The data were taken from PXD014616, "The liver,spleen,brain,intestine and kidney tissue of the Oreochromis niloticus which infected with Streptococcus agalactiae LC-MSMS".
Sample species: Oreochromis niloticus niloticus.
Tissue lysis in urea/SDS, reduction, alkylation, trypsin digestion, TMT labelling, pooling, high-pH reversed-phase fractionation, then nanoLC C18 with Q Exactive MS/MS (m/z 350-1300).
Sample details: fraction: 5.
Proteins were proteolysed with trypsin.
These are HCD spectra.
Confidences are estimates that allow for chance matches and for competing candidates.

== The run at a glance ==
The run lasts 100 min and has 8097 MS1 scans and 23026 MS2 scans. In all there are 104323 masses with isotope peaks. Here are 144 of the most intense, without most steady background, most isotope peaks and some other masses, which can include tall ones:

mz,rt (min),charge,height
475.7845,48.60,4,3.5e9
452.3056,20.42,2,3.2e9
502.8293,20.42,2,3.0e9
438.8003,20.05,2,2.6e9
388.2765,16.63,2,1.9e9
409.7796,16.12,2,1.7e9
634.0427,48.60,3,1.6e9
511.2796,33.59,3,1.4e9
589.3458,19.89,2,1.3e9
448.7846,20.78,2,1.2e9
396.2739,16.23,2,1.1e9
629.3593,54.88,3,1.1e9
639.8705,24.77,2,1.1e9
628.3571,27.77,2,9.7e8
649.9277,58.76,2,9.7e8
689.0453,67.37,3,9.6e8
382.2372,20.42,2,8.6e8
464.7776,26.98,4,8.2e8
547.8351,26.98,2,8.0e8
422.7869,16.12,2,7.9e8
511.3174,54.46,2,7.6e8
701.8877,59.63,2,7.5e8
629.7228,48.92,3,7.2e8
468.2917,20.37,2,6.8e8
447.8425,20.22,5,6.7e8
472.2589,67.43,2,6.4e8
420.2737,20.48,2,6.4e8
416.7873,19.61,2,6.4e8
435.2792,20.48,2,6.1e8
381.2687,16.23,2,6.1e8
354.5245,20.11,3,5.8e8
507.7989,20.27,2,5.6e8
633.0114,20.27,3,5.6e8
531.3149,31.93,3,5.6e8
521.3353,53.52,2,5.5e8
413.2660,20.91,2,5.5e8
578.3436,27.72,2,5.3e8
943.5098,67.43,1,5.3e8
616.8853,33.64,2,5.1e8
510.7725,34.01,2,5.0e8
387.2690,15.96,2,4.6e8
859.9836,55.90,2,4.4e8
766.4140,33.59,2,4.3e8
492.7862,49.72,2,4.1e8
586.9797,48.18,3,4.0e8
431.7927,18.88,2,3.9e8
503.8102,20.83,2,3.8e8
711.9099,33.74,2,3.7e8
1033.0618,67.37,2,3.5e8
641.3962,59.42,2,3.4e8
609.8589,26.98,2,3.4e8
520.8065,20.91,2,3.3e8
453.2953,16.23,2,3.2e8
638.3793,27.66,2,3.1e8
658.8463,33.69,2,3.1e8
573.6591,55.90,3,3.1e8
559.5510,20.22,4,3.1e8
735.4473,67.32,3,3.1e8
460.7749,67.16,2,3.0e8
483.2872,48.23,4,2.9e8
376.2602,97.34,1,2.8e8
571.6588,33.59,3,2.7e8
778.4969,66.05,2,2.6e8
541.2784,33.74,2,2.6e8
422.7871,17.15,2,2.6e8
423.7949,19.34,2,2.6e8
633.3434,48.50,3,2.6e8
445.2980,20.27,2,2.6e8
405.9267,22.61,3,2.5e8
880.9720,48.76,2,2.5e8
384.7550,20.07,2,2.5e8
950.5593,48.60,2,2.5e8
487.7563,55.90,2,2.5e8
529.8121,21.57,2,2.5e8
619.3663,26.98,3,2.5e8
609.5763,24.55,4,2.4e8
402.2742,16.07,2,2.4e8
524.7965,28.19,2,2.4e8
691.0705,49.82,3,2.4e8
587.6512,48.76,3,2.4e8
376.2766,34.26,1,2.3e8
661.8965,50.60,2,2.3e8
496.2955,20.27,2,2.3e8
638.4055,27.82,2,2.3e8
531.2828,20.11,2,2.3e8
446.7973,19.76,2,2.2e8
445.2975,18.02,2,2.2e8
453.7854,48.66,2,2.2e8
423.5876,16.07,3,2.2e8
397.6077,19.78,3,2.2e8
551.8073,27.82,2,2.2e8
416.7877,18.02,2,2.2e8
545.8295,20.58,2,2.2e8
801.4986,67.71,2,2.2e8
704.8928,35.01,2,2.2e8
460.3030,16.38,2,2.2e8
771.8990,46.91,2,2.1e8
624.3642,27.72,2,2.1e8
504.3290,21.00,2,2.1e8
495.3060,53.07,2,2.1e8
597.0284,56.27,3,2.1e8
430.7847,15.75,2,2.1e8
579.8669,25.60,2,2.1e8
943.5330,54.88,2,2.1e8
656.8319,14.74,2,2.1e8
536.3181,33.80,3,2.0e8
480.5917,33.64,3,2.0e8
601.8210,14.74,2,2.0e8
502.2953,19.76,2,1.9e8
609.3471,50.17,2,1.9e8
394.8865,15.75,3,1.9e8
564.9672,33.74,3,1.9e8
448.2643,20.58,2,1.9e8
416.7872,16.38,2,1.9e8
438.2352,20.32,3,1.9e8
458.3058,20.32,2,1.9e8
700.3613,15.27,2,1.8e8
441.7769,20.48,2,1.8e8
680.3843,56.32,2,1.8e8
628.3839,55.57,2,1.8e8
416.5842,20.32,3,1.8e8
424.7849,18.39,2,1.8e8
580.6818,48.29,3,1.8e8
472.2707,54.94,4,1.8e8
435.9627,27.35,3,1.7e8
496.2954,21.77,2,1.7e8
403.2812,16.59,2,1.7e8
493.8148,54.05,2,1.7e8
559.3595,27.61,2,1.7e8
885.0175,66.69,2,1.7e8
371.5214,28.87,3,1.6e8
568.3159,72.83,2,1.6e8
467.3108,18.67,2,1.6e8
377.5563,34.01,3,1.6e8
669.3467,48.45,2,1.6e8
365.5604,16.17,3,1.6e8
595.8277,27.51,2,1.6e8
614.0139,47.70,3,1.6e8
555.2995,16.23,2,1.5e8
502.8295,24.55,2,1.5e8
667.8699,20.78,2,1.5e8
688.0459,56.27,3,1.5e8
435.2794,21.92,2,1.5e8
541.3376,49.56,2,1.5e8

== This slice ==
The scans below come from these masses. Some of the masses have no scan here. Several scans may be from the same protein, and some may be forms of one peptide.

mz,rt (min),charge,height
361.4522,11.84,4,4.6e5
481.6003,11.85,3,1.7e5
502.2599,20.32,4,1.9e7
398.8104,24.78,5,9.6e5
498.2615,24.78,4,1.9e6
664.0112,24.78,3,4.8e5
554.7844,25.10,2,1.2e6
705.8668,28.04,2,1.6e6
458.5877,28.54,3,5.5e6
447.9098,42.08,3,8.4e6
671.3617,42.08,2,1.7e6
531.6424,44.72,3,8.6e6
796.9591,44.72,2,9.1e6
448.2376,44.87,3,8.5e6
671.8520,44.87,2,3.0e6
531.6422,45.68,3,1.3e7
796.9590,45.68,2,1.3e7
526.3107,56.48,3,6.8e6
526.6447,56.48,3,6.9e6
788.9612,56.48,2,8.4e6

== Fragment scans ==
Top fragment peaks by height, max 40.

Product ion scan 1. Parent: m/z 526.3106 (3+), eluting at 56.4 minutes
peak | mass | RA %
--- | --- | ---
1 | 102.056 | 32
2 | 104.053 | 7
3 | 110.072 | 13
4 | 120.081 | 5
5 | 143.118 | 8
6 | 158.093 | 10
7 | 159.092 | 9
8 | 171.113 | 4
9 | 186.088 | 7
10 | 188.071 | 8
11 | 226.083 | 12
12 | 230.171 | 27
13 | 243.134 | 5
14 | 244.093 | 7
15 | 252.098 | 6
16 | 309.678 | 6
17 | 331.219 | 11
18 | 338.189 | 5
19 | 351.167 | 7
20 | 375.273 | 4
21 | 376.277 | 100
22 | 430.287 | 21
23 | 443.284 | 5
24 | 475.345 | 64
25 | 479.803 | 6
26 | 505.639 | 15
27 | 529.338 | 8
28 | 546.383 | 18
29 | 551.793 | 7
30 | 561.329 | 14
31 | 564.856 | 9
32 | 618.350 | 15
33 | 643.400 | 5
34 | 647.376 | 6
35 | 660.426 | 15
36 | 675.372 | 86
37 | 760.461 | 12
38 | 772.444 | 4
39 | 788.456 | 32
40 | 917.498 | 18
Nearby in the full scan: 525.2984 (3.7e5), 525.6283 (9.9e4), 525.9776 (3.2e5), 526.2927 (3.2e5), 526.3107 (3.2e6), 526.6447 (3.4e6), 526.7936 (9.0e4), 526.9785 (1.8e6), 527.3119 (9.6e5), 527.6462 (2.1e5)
Proposed peptide: [+229.1629]-TVMGGLENAVK[+229.1629], 99%
Source protein: Hemoglobin subunit epsilon 1 (HBE1, A0A669DNM1) (or a close relative)
Identified fragments: E immonium = 102.056 | M immonium = 104.053 | int GL-CO = 143.118 | int NA-CO = 158.093 | int GL = 171.113 | int NA = 186.088 | int EN-H2O = 226.083 | whole tag = 230.171 | int LE = 243.134 | int EN = 244.093 | b1 = 331.219 | y1 = 376.277 | b2 = 430.287 | y2 = 475.345 | y3 = 546.383 | b3 = 561.329 | b4 = 618.350 | y4-NH3 = 643.400 | a5 = 647.376 | y4 = 660.426 | b5 = 675.372 | a6 = 760.461 | y5-NH3 = 772.444 | b6 = 788.456 | b7 = 917.498

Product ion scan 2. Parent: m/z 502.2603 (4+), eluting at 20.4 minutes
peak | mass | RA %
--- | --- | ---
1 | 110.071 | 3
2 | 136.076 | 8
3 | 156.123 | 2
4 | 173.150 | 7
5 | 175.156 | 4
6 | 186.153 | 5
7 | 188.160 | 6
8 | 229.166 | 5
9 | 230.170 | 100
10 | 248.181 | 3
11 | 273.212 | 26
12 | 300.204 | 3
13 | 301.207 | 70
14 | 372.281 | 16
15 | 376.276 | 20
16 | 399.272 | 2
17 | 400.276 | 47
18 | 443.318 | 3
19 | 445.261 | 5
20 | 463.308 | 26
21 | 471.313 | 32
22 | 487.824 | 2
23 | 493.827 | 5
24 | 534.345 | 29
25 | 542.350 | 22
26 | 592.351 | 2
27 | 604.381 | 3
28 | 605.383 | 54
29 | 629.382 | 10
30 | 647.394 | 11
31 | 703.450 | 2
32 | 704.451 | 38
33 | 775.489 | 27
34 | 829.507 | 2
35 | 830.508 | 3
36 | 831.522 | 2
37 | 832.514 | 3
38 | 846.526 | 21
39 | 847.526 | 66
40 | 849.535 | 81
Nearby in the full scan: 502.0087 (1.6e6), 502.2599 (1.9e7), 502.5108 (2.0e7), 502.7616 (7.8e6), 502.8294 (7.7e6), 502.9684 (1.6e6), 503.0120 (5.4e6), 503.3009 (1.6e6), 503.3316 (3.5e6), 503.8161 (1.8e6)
Proposed peptide: [+229.1629]-NTYANLSHM[+15.9949]HSEK[+229.1629], 85%
Source protein: Hemoglobin subunit epsilon 1 (HBE1, A0A669DNM1) (or a close relative)
Identified fragments: H immonium = 110.071 | Y immonium = 136.076 | whole tag = 230.170 | y1 = 376.276 | b2 = 445.261 | y3 = 592.351

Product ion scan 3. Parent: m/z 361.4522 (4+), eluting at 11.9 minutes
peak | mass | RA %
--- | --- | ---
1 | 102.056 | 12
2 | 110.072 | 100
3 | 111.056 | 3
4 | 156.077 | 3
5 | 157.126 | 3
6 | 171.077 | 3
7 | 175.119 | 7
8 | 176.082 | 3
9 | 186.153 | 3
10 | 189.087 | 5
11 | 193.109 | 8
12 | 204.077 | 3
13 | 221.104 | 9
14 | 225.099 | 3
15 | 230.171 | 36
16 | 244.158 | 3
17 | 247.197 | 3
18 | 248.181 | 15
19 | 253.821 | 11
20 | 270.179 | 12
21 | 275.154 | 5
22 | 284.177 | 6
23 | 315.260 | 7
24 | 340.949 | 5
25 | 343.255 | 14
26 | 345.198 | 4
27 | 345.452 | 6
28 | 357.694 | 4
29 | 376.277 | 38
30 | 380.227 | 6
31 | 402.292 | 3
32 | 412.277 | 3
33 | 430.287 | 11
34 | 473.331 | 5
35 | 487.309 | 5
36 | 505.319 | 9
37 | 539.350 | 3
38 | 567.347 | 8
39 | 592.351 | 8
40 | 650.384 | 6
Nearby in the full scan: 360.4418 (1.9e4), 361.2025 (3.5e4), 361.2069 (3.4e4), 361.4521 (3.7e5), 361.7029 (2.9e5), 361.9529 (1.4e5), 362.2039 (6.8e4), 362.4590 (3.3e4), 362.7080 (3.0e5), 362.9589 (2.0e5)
Proposed peptide: [+229.1629]-LSHM[+15.9949]HSEK[+229.1629], 99%
Source protein: Hemoglobin subunit epsilon 1 (HBE1, A0A669DNM1) (or a close relative)
Identified fragments: E immonium = 102.056 | H immonium = 110.072 | int SH = 225.099 | whole tag = 230.171 | y2-H2O 2+ = 244.158 | b3 2+ = 284.177 | a1 = 315.260 | b1 = 343.255 | p-CH4SO 4+ = 345.452 | b4 2+ = 357.694 | y1 = 376.277 | a2 = 402.292 | b2-H2O = 412.277 | b2 = 430.287 | y2-H2O = 487.309 | y2 = 505.319 | a3 = 539.350 | b3 = 567.347 | y3 = 592.351 | b4-CH4SO = 650.384

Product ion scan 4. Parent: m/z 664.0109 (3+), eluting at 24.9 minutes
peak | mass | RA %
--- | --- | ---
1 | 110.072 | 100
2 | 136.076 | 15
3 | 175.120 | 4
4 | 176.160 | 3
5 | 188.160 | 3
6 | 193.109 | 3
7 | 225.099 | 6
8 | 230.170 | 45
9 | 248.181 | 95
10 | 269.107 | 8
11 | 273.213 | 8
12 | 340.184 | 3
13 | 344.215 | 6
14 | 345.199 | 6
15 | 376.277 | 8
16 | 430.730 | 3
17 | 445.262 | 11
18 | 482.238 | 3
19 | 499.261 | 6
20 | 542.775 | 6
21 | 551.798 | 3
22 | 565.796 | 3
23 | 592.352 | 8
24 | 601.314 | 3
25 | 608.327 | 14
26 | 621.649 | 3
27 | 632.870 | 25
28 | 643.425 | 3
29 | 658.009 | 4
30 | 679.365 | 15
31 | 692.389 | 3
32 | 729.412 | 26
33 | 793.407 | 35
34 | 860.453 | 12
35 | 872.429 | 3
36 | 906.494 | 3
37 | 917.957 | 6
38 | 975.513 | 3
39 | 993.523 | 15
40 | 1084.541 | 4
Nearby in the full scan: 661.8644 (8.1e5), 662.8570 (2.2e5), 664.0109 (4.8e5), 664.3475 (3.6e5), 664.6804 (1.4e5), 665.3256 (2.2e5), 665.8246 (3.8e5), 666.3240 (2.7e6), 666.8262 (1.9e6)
Compared with scan 2, the neutral mass is about 16.00 Da lighter. The peaks in common include scan 2's b2, y1 and y3.
Proposed peptide: [+229.1629]-NTYANLSHMHSEK[+229.1629], 99%
Source protein: Hemoglobin subunit epsilon 1 (HBE1, A0A669DNM1) (or a close relative)
Identified fragments: H immonium = 110.072 | Y immonium = 136.076 | int SH = 225.099 | whole tag = 230.170 | int HM = 269.107 | b1 = 344.215 | y1 = 376.277 | y5 2+ = 430.730 | b2 = 445.262 | y6 2+ = 499.261 | y7 2+ = 542.775 | b8 2+ = 565.796 | y3 = 592.352 | b3 = 608.327 | p-H2O 3+ = 658.009 | b4 = 679.365 | y4 = 729.412 | b5 = 793.407 | y5 = 860.453 | b6 = 906.494 | b7-H2O = 975.513 | b7 = 993.523 | y7 = 1084.541

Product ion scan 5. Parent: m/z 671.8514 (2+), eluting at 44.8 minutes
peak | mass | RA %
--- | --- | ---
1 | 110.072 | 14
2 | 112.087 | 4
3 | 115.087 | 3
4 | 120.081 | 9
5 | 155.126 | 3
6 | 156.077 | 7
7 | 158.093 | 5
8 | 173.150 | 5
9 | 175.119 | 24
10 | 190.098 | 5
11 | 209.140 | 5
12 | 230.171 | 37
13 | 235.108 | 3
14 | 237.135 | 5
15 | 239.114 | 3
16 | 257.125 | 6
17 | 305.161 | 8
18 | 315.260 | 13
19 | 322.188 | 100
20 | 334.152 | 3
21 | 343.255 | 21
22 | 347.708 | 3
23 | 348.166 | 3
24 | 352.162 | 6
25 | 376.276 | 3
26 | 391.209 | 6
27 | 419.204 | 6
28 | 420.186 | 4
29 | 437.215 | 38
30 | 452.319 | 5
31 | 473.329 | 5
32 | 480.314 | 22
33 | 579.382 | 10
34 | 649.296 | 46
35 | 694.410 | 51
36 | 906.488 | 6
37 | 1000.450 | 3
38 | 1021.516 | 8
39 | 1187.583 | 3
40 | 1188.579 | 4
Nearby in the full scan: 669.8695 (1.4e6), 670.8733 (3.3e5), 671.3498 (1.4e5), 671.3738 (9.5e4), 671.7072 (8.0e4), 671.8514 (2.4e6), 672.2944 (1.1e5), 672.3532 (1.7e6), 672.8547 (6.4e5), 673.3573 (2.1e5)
Proposed peptide: [+229.1629]-LHVDPDN[+0.9840]FR, 99%
Source protein: Hemoglobin subunit epsilon 1 (HBE1, A0A669DNM1) (or a close relative)
Identified fragments: H immonium = 110.072 | R-NH3 immonium = 112.087 | F immonium = 120.081 | y1-NH3 = 158.093 | y1 = 175.119 | int HV-CO = 209.140 | whole tag = 230.171 | int HV = 237.135 | y2-NH3 = 305.161 | a1 = 315.260 | y2 = 322.188 | b1 = 343.255 | b4 2+ = 347.708 | int HVD = 352.162 | y3-H2O = 419.204 | y3-NH3 = 420.186 | y3 = 437.215 | a2 = 452.319 | b2 = 480.314 | b3 = 579.382 | y5 = 649.296 | b4 = 694.410 | b6 = 906.488 | y8 = 1000.450 | b7 = 1021.516

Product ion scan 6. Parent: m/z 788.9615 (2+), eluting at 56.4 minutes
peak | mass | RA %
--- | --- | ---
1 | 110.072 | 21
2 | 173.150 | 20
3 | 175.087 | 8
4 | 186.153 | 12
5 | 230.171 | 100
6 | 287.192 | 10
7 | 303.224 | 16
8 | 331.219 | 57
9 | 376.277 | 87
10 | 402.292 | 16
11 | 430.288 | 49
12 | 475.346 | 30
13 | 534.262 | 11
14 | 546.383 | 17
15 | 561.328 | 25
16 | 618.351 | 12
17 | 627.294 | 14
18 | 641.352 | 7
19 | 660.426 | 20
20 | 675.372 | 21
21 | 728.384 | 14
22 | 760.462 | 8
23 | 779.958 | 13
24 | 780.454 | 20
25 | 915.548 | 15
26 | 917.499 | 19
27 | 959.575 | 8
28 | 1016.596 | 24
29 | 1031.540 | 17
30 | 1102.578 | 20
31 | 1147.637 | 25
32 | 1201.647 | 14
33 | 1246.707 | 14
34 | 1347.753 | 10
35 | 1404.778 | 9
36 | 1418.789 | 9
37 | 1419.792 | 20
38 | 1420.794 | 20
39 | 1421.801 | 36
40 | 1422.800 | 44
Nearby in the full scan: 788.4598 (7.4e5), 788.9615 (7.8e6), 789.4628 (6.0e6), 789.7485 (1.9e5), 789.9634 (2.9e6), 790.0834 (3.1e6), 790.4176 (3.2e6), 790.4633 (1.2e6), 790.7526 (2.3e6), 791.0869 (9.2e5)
Same neutral mass as scan 1, at another charge and at about the same time. The peaks in common include that scan's b3, b4, b5, b7, y1, y2, y3 and y4.
Proposed peptide: [+229.1629]-TVMGGLENAVK[+229.1629], 99%
Source protein: Hemoglobin subunit epsilon 1 (HBE1, A0A669DNM1) (or a close relative)
Identified fragments: whole tag = 230.171 | a1 = 303.224 | b1 = 331.219 | y1 = 376.277 | a2 = 402.292 | b2 = 430.288 | y2 = 475.346 | y3 = 546.383 | b3 = 561.328 | b4 = 618.351 | y4 = 660.426 | b5 = 675.372 | p-H2O 2+ = 779.958 | p-NH3 2+ = 780.454 | b7 = 917.499 | y7 = 959.575 | y8 = 1016.596 | b8 = 1031.540 | b9 = 1102.578 | y9 = 1147.637 | b10 = 1201.647 | y10 = 1246.707

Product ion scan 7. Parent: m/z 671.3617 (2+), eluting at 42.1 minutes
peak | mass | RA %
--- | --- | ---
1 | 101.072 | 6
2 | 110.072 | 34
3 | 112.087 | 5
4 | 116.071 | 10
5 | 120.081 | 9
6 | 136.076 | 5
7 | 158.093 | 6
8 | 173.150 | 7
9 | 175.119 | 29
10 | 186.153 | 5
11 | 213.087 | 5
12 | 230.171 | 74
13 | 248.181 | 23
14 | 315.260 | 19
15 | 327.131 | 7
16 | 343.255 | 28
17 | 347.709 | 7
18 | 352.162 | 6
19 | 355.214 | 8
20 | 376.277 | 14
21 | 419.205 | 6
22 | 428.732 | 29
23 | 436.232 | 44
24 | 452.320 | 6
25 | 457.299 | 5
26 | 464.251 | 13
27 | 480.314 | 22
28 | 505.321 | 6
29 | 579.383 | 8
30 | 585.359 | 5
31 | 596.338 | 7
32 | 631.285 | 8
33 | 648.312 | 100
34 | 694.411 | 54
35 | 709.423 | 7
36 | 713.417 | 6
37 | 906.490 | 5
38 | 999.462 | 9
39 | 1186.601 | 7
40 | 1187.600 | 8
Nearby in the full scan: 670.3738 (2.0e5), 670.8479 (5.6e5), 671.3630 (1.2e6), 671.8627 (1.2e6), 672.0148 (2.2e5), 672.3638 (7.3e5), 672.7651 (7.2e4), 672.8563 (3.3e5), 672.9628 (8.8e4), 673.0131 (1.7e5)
Relative to scan 5, the neutral mass is about 0.98 Da lighter. Recurring here: scan 5's b1, b2, b3, b4, b4 2+, b6 and y1. Moved by the same mass: scan 5's y3 to 436.232, y5 to 648.312, y8 to 999.462.
Proposed peptide: [+229.1629]-LHVDPDNFR, 99%
Source protein: Hemoglobin subunit epsilon 1 (HBE1, A0A669DNM1) (or a close relative)
Identified fragments: H immonium = 110.072 | R-NH3 immonium = 112.087 | F immonium = 120.081 | y1-NH3 = 158.093 | y1 = 175.119 | int DP = 213.087 | whole tag = 230.171 | a1 = 315.260 | int PDN = 327.131 | b1 = 343.255 | b4 2+ = 347.709 | int HVD = 352.162 | y3-NH3 = 419.205 | y3 = 436.232 | a2 = 452.320 | b2 = 480.314 | b3 = 579.383 | y5-NH3 = 631.285 | y5 = 648.312 | b4 = 694.411 | b6 = 906.490 | y8 = 999.462

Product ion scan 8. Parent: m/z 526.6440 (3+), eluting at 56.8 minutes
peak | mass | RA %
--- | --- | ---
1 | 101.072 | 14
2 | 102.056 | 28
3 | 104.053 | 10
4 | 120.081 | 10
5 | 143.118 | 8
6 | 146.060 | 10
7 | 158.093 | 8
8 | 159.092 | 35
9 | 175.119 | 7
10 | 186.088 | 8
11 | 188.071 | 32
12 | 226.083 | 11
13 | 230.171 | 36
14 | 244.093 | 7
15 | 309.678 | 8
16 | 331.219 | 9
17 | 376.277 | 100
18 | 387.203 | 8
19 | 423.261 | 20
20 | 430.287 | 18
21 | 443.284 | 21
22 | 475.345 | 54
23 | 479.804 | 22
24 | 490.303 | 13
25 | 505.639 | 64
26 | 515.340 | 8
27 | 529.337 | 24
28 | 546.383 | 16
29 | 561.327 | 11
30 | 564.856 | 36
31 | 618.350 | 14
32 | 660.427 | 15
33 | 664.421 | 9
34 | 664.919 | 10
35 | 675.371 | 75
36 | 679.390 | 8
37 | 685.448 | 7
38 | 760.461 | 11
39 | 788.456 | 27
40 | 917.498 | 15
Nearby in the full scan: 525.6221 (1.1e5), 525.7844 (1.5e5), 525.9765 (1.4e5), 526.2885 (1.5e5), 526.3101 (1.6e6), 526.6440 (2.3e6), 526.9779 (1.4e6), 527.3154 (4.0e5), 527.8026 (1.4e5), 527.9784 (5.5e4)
Proposed peptide: [+229.1629]-TVMGGLENAVK[+229.1629] isolated at M+1, 99%
Source protein: Hemoglobin subunit epsilon 1 (HBE1, A0A669DNM1) (or a close relative)
Identified fragments: E immonium = 102.056 | M immonium = 104.053 | int NA-CO = 158.093 | int NA = 186.088 | int EN-H2O = 226.083 | whole tag = 230.171 | int EN = 244.093 | b1 = 331.219 | y1 = 376.277 | b2 = 430.287 | y2 = 475.345 | y3 = 546.383 | b3 = 561.327 | b4 = 618.350 | y4 = 660.427 | b5 = 675.371 | a6 = 760.461 | b6 = 788.456 | b7 = 917.498

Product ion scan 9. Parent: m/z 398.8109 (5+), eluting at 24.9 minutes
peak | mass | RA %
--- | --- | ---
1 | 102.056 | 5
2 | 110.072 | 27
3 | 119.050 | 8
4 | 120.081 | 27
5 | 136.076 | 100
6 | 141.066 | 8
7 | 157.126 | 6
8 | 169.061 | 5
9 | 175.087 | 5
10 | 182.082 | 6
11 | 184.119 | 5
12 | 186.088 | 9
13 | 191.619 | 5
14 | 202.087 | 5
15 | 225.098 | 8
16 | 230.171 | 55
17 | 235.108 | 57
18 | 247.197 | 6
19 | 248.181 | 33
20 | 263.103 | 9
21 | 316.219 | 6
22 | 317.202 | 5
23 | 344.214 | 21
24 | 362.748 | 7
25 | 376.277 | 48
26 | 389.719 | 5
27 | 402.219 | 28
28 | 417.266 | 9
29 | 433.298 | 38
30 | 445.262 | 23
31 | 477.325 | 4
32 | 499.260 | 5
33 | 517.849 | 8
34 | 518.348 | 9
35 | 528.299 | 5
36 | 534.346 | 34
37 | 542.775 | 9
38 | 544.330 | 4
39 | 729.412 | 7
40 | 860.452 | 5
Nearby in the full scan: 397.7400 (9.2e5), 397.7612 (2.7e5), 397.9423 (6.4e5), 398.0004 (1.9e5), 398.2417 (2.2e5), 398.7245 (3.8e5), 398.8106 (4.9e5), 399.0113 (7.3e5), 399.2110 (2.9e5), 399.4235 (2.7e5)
Same neutral mass as scan 4, at another charge and at about the same time. Shared peaks include that scan's b1, b2, y1, y4, y5, y6 2+ and y7 2+.
Proposed peptide: [+229.1629]-NTYANLSHMHSEK[+229.1629], 99%
Source protein: Hemoglobin subunit epsilon 1 (HBE1, A0A669DNM1) (or a close relative)
Identified fragments: E immonium = 102.056 | H immonium = 110.072 | Y immonium = 136.076 | whole tag = 230.171 | a1 = 316.219 | b1 = 344.214 | y1 = 376.277 | a2 = 417.266 | b2 = 445.262 | y6 2+ = 499.260 | y7 2+ = 542.775 | y4 = 729.412 | y5 = 860.452

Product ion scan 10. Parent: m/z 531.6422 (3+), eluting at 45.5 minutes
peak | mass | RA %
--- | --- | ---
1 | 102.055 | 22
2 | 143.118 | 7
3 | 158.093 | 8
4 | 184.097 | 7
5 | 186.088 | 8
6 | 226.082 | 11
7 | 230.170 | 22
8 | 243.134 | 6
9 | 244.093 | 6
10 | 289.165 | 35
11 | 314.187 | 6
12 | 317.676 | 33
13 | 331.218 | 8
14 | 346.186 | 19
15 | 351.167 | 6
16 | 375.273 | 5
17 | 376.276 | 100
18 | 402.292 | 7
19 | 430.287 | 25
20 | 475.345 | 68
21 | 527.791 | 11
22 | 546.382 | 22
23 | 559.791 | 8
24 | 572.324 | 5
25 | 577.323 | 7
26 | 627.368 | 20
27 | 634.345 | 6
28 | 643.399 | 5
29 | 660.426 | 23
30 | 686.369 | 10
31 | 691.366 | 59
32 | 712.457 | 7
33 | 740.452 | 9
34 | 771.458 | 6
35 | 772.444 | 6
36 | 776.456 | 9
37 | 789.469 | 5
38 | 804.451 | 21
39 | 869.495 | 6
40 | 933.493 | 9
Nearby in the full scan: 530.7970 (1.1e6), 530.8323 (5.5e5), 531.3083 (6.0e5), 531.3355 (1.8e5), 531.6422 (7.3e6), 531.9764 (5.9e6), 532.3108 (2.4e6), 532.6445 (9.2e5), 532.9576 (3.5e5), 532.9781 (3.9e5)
Against scan 1, the neutral mass is about 15.99 Da heavier. Recurring here: scan 1's b1, b2, y1, y2, y3 and y4. Moved by the same mass: scan 1's b3 to 577.323, b4 to 634.345, b5 to 691.366, b6 to 804.451, b7 to 933.493.
Proposed peptide: [+229.1629]-TVM[+15.9949]GGLENAVK[+229.1629], 99%
Source protein: Hemoglobin subunit epsilon 1 (HBE1, A0A669DNM1) (or a close relative)
Identified fragments: E immonium = 102.055 | int NA-CO = 158.093 | int NA = 186.088 | int EN-H2O = 226.082 | whole tag = 230.170 | int LE = 243.134 | int EN = 244.093 | b1 = 331.218 | y1 = 376.276 | a2 = 402.292 | b2 = 430.287 | y2 = 475.345 | y3 = 546.382 | b3 = 577.323 | b5-CH4SO = 627.368 | b4 = 634.345 | y4-NH3 = 643.399 | y4 = 660.426 | b5 = 691.366 | b6-CH4SO = 740.452 | y5-H2O = 771.458 | y5-NH3 = 772.444 | a6 = 776.456 | y5 = 789.469 | b6 = 804.451 | b7-CH4SO = 869.495 | b7 = 933.493

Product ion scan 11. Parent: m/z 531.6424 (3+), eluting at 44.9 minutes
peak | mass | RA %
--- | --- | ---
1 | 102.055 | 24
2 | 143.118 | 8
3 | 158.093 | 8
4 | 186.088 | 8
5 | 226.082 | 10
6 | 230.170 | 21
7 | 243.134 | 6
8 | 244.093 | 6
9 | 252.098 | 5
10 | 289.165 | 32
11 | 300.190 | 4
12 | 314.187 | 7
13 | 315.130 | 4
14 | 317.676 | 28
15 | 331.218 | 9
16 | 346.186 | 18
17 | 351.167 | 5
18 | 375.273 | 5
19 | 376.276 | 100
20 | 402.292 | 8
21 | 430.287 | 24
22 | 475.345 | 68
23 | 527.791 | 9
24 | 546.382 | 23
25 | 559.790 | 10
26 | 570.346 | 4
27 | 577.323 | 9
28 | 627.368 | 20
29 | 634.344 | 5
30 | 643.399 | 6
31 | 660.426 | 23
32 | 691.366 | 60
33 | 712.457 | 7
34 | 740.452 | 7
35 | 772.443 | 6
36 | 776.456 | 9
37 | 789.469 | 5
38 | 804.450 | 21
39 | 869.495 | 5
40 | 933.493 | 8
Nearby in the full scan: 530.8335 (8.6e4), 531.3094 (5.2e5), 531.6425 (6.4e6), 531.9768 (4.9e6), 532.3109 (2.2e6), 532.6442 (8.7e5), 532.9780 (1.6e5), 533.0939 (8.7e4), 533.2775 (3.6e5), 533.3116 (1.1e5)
The same precursor as scan 10. Recurring here: that scan's b5, b6, b7, y1, y2, y3, y4 and y5.
Proposed peptide: [+229.1629]-TVM[+15.9949]GGLENAVK[+229.1629], 99%
Source protein: Hemoglobin subunit epsilon 1 (HBE1, A0A669DNM1) (or a close relative)
Identified fragments: E immonium = 102.055 | int NA-CO = 158.093 | int NA = 186.088 | int EN-H2O = 226.082 | whole tag = 230.170 | int LE = 243.134 | int EN = 244.093 | int ENA = 315.130 | b1 = 331.218 | y1 = 376.276 | a2 = 402.292 | b2 = 430.287 | y2 = 475.345 | y3 = 546.382 | b4-CH4SO = 570.346 | b3 = 577.323 | b5-CH4SO = 627.368 | b4 = 634.344 | y4-NH3 = 643.399 | y4 = 660.426 | b5 = 691.366 | b6-CH4SO = 740.452 | y5-NH3 = 772.443 | a6 = 776.456 | y5 = 789.469 | b6 = 804.450 | b7-CH4SO = 869.495 | b7 = 933.493

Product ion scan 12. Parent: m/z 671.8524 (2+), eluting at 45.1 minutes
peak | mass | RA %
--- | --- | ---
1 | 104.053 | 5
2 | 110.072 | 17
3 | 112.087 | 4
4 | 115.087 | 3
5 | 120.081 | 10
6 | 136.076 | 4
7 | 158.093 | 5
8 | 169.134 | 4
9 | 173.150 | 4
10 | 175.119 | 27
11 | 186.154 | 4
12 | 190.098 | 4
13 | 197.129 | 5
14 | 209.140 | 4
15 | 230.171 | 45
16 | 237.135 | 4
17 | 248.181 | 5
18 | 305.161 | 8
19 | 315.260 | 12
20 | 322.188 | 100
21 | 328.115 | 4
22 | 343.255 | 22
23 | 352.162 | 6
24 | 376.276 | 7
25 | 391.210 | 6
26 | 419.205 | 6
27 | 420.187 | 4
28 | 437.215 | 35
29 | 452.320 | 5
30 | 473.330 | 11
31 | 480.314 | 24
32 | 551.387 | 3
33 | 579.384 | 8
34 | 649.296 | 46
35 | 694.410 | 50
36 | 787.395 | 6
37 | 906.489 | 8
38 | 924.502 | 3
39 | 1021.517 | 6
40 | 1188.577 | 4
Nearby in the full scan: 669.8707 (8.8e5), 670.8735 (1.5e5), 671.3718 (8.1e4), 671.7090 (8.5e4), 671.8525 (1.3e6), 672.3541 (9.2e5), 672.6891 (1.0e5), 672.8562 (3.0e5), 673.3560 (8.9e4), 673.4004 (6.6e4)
The same precursor as scan 5 and at about the same time. Shared peaks include scan 5's b3, b4, b6, b7, y1, y2, y3 and y5.
Proposed peptide: [+229.1629]-LHVDPDN[+0.9840]FR, 99%
Source protein: Hemoglobin subunit epsilon 1 (HBE1, A0A669DNM1) (or a close relative)
Identified fragments: H immonium = 110.072 | R-NH3 immonium = 112.087 | F immonium = 120.081 | y1-NH3 = 158.093 | y1 = 175.119 | int HV-CO = 209.140 | whole tag = 230.171 | int HV = 237.135 | y2-NH3 = 305.161 | a1 = 315.260 | y2 = 322.188 | int DPD = 328.115 | b1 = 343.255 | int HVD = 352.162 | y3-H2O = 419.205 | y3-NH3 = 420.187 | y3 = 437.215 | a2 = 452.320 | b2 = 480.314 | a3 = 551.387 | b3 = 579.384 | y5 = 649.296 | b4 = 694.410 | b6 = 906.489 | b7 = 1021.517

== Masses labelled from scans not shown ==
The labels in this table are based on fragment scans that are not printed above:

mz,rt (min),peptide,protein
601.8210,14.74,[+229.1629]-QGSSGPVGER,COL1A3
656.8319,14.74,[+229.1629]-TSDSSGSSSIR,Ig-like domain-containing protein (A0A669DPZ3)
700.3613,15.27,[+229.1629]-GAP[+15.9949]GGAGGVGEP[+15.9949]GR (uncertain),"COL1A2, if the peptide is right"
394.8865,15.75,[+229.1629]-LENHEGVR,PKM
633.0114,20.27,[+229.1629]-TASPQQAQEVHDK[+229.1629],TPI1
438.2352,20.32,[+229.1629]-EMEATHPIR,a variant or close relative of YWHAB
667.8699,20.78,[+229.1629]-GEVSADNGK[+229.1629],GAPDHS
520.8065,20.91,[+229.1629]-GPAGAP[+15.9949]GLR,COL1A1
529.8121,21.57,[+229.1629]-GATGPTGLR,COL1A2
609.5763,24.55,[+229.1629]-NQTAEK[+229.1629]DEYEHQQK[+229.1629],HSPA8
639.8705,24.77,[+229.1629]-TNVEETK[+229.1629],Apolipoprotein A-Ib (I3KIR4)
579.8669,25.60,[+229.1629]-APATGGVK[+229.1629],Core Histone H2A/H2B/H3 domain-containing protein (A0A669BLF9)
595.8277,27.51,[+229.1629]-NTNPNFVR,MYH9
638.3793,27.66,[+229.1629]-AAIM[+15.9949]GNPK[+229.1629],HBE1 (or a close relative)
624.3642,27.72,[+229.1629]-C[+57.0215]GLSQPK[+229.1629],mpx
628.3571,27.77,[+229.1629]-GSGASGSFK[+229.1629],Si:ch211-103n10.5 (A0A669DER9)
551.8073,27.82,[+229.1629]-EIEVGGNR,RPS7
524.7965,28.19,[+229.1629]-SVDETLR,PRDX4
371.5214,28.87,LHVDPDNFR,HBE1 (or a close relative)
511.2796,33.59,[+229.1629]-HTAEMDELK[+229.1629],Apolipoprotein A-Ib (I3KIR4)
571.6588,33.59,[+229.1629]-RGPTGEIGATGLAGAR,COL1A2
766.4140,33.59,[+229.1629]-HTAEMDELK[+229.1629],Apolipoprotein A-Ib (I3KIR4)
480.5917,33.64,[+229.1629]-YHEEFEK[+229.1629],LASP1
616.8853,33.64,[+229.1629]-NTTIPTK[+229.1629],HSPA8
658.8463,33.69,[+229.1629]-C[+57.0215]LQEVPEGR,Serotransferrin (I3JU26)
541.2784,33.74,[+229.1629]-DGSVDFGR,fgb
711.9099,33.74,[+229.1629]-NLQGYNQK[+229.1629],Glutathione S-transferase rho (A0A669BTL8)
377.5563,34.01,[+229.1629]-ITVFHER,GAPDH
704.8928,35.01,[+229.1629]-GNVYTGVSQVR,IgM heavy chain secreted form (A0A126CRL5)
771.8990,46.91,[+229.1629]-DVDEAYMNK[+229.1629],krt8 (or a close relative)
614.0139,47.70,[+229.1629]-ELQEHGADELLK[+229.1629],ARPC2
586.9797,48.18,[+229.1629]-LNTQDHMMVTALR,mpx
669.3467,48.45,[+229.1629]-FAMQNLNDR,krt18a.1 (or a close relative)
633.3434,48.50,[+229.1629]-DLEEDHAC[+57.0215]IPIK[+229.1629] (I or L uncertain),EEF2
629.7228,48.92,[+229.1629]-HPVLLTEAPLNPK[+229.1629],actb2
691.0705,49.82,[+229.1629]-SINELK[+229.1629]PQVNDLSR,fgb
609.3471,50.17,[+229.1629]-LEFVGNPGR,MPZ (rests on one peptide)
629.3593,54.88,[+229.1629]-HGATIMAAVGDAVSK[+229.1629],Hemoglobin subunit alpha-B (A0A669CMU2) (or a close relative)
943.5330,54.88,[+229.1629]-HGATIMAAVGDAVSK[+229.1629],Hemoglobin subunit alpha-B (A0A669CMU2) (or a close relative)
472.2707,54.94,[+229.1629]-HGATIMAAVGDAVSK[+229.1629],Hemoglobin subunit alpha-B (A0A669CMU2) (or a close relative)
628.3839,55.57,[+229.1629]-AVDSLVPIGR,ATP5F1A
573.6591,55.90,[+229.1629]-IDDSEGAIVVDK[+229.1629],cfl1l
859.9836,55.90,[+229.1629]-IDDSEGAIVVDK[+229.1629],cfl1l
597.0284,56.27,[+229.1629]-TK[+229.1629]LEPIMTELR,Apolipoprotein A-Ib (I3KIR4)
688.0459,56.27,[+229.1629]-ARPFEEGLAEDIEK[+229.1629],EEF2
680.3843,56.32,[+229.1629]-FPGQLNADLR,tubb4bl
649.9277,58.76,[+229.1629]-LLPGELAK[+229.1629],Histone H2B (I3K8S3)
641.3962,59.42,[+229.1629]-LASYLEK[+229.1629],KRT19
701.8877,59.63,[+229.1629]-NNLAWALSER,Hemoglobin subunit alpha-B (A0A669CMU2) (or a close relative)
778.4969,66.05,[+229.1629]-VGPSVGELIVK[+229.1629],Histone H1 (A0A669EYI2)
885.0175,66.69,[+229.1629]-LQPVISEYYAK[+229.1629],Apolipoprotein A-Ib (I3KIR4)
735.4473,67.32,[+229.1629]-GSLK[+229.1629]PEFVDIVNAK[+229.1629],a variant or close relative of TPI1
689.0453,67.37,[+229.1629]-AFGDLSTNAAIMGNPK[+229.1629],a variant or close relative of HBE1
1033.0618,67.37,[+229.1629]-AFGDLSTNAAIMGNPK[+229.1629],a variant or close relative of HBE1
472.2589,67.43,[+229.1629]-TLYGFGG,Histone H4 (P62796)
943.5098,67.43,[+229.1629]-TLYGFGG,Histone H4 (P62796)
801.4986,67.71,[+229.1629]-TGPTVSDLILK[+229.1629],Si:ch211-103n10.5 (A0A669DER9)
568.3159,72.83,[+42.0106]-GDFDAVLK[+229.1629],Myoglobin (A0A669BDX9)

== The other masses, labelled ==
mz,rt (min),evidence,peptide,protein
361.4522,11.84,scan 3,[+229.1629]-LSHM[+15.9949]HSEK[+229.1629],HBE1 (or a close relative)
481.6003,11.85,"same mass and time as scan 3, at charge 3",[+229.1629]-LSHM[+15.9949]HSEK[+229.1629],HBE1 (or a close relative)
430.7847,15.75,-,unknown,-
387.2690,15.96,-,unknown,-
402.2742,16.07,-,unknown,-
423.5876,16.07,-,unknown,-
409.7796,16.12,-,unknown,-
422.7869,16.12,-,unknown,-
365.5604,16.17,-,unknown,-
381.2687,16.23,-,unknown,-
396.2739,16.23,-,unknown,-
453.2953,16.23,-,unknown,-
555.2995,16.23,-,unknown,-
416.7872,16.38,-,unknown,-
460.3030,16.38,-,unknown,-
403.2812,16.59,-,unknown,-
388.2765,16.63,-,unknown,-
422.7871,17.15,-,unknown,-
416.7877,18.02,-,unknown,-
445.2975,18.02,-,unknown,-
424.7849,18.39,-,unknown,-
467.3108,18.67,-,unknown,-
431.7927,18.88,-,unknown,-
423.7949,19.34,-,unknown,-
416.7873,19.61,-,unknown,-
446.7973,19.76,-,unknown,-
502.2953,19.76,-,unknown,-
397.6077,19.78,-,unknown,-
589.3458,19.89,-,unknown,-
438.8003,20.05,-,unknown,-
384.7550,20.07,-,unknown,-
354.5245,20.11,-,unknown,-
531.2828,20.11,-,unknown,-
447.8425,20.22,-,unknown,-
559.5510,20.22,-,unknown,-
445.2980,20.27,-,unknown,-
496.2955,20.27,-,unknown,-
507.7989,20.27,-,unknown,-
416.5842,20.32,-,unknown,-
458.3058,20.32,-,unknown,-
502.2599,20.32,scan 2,[+229.1629]-NTYANLSHM[+15.9949]HSEK[+229.1629],HBE1 (or a close relative)
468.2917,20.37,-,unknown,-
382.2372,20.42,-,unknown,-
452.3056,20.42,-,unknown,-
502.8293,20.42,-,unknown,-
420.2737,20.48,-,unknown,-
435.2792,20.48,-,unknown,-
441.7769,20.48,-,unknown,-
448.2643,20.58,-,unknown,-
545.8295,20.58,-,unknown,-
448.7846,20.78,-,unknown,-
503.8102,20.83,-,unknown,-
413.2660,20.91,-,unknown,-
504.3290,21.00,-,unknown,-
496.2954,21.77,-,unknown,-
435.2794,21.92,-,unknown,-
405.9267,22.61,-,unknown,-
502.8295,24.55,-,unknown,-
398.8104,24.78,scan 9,[+229.1629]-NTYANLSHMHSEK[+229.1629],HBE1 (or a close relative)
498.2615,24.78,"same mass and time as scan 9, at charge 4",[+229.1629]-NTYANLSHMHSEK[+229.1629],HBE1 (or a close relative)
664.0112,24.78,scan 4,[+229.1629]-NTYANLSHMHSEK[+229.1629],HBE1 (or a close relative)
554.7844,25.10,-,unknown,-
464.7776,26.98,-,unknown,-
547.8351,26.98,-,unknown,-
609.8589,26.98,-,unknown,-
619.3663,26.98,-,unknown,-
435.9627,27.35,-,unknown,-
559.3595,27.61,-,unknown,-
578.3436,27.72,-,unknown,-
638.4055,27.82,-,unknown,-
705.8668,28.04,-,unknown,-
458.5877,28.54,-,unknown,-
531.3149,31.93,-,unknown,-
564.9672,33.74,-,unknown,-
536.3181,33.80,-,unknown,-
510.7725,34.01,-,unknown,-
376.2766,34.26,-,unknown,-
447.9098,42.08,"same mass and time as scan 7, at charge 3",[+229.1629]-LHVDPDNFR,HBE1 (or a close relative)
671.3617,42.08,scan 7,[+229.1629]-LHVDPDNFR,HBE1 (or a close relative)
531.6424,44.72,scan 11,[+229.1629]-TVM[+15.9949]GGLENAVK[+229.1629],HBE1 (or a close relative)
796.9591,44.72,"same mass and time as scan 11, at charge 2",[+229.1629]-TVM[+15.9949]GGLENAVK[+229.1629],HBE1 (or a close relative)
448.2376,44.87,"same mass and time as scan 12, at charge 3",[+229.1629]-LHVDPDN[+0.9840]FR,HBE1 (or a close relative)
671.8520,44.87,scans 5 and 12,[+229.1629]-LHVDPDN[+0.9840]FR,HBE1 (or a close relative)
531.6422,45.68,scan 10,[+229.1629]-TVM[+15.9949]GGLENAVK[+229.1629],HBE1 (or a close relative)
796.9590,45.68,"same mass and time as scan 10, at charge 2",[+229.1629]-TVM[+15.9949]GGLENAVK[+229.1629],HBE1 (or a close relative)
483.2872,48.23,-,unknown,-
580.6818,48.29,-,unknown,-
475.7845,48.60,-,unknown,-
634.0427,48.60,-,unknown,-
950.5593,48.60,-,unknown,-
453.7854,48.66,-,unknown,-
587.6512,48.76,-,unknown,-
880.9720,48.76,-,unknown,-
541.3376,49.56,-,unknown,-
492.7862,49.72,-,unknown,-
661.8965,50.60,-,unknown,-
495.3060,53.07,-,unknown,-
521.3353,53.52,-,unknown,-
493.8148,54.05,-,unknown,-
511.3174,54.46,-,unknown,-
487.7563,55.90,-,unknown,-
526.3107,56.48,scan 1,[+229.1629]-TVMGGLENAVK[+229.1629],HBE1 (or a close relative)
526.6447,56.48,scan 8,[+229.1629]-TVMGGLENAVK[+229.1629] isolated at M+1,HBE1 (or a close relative)
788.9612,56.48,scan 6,[+229.1629]-TVMGGLENAVK[+229.1629],HBE1 (or a close relative)
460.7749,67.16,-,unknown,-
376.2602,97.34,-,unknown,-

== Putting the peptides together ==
- Scans 1, 2, 3, 4, 5, 6, 7, 8, 9, 10, 11 and 12: 4 peptides of Hemoglobin subunit epsilon 1 (HBE1, A0A669DNM1). These scans cover residues 67-77 and 84-105 of its 148 residues.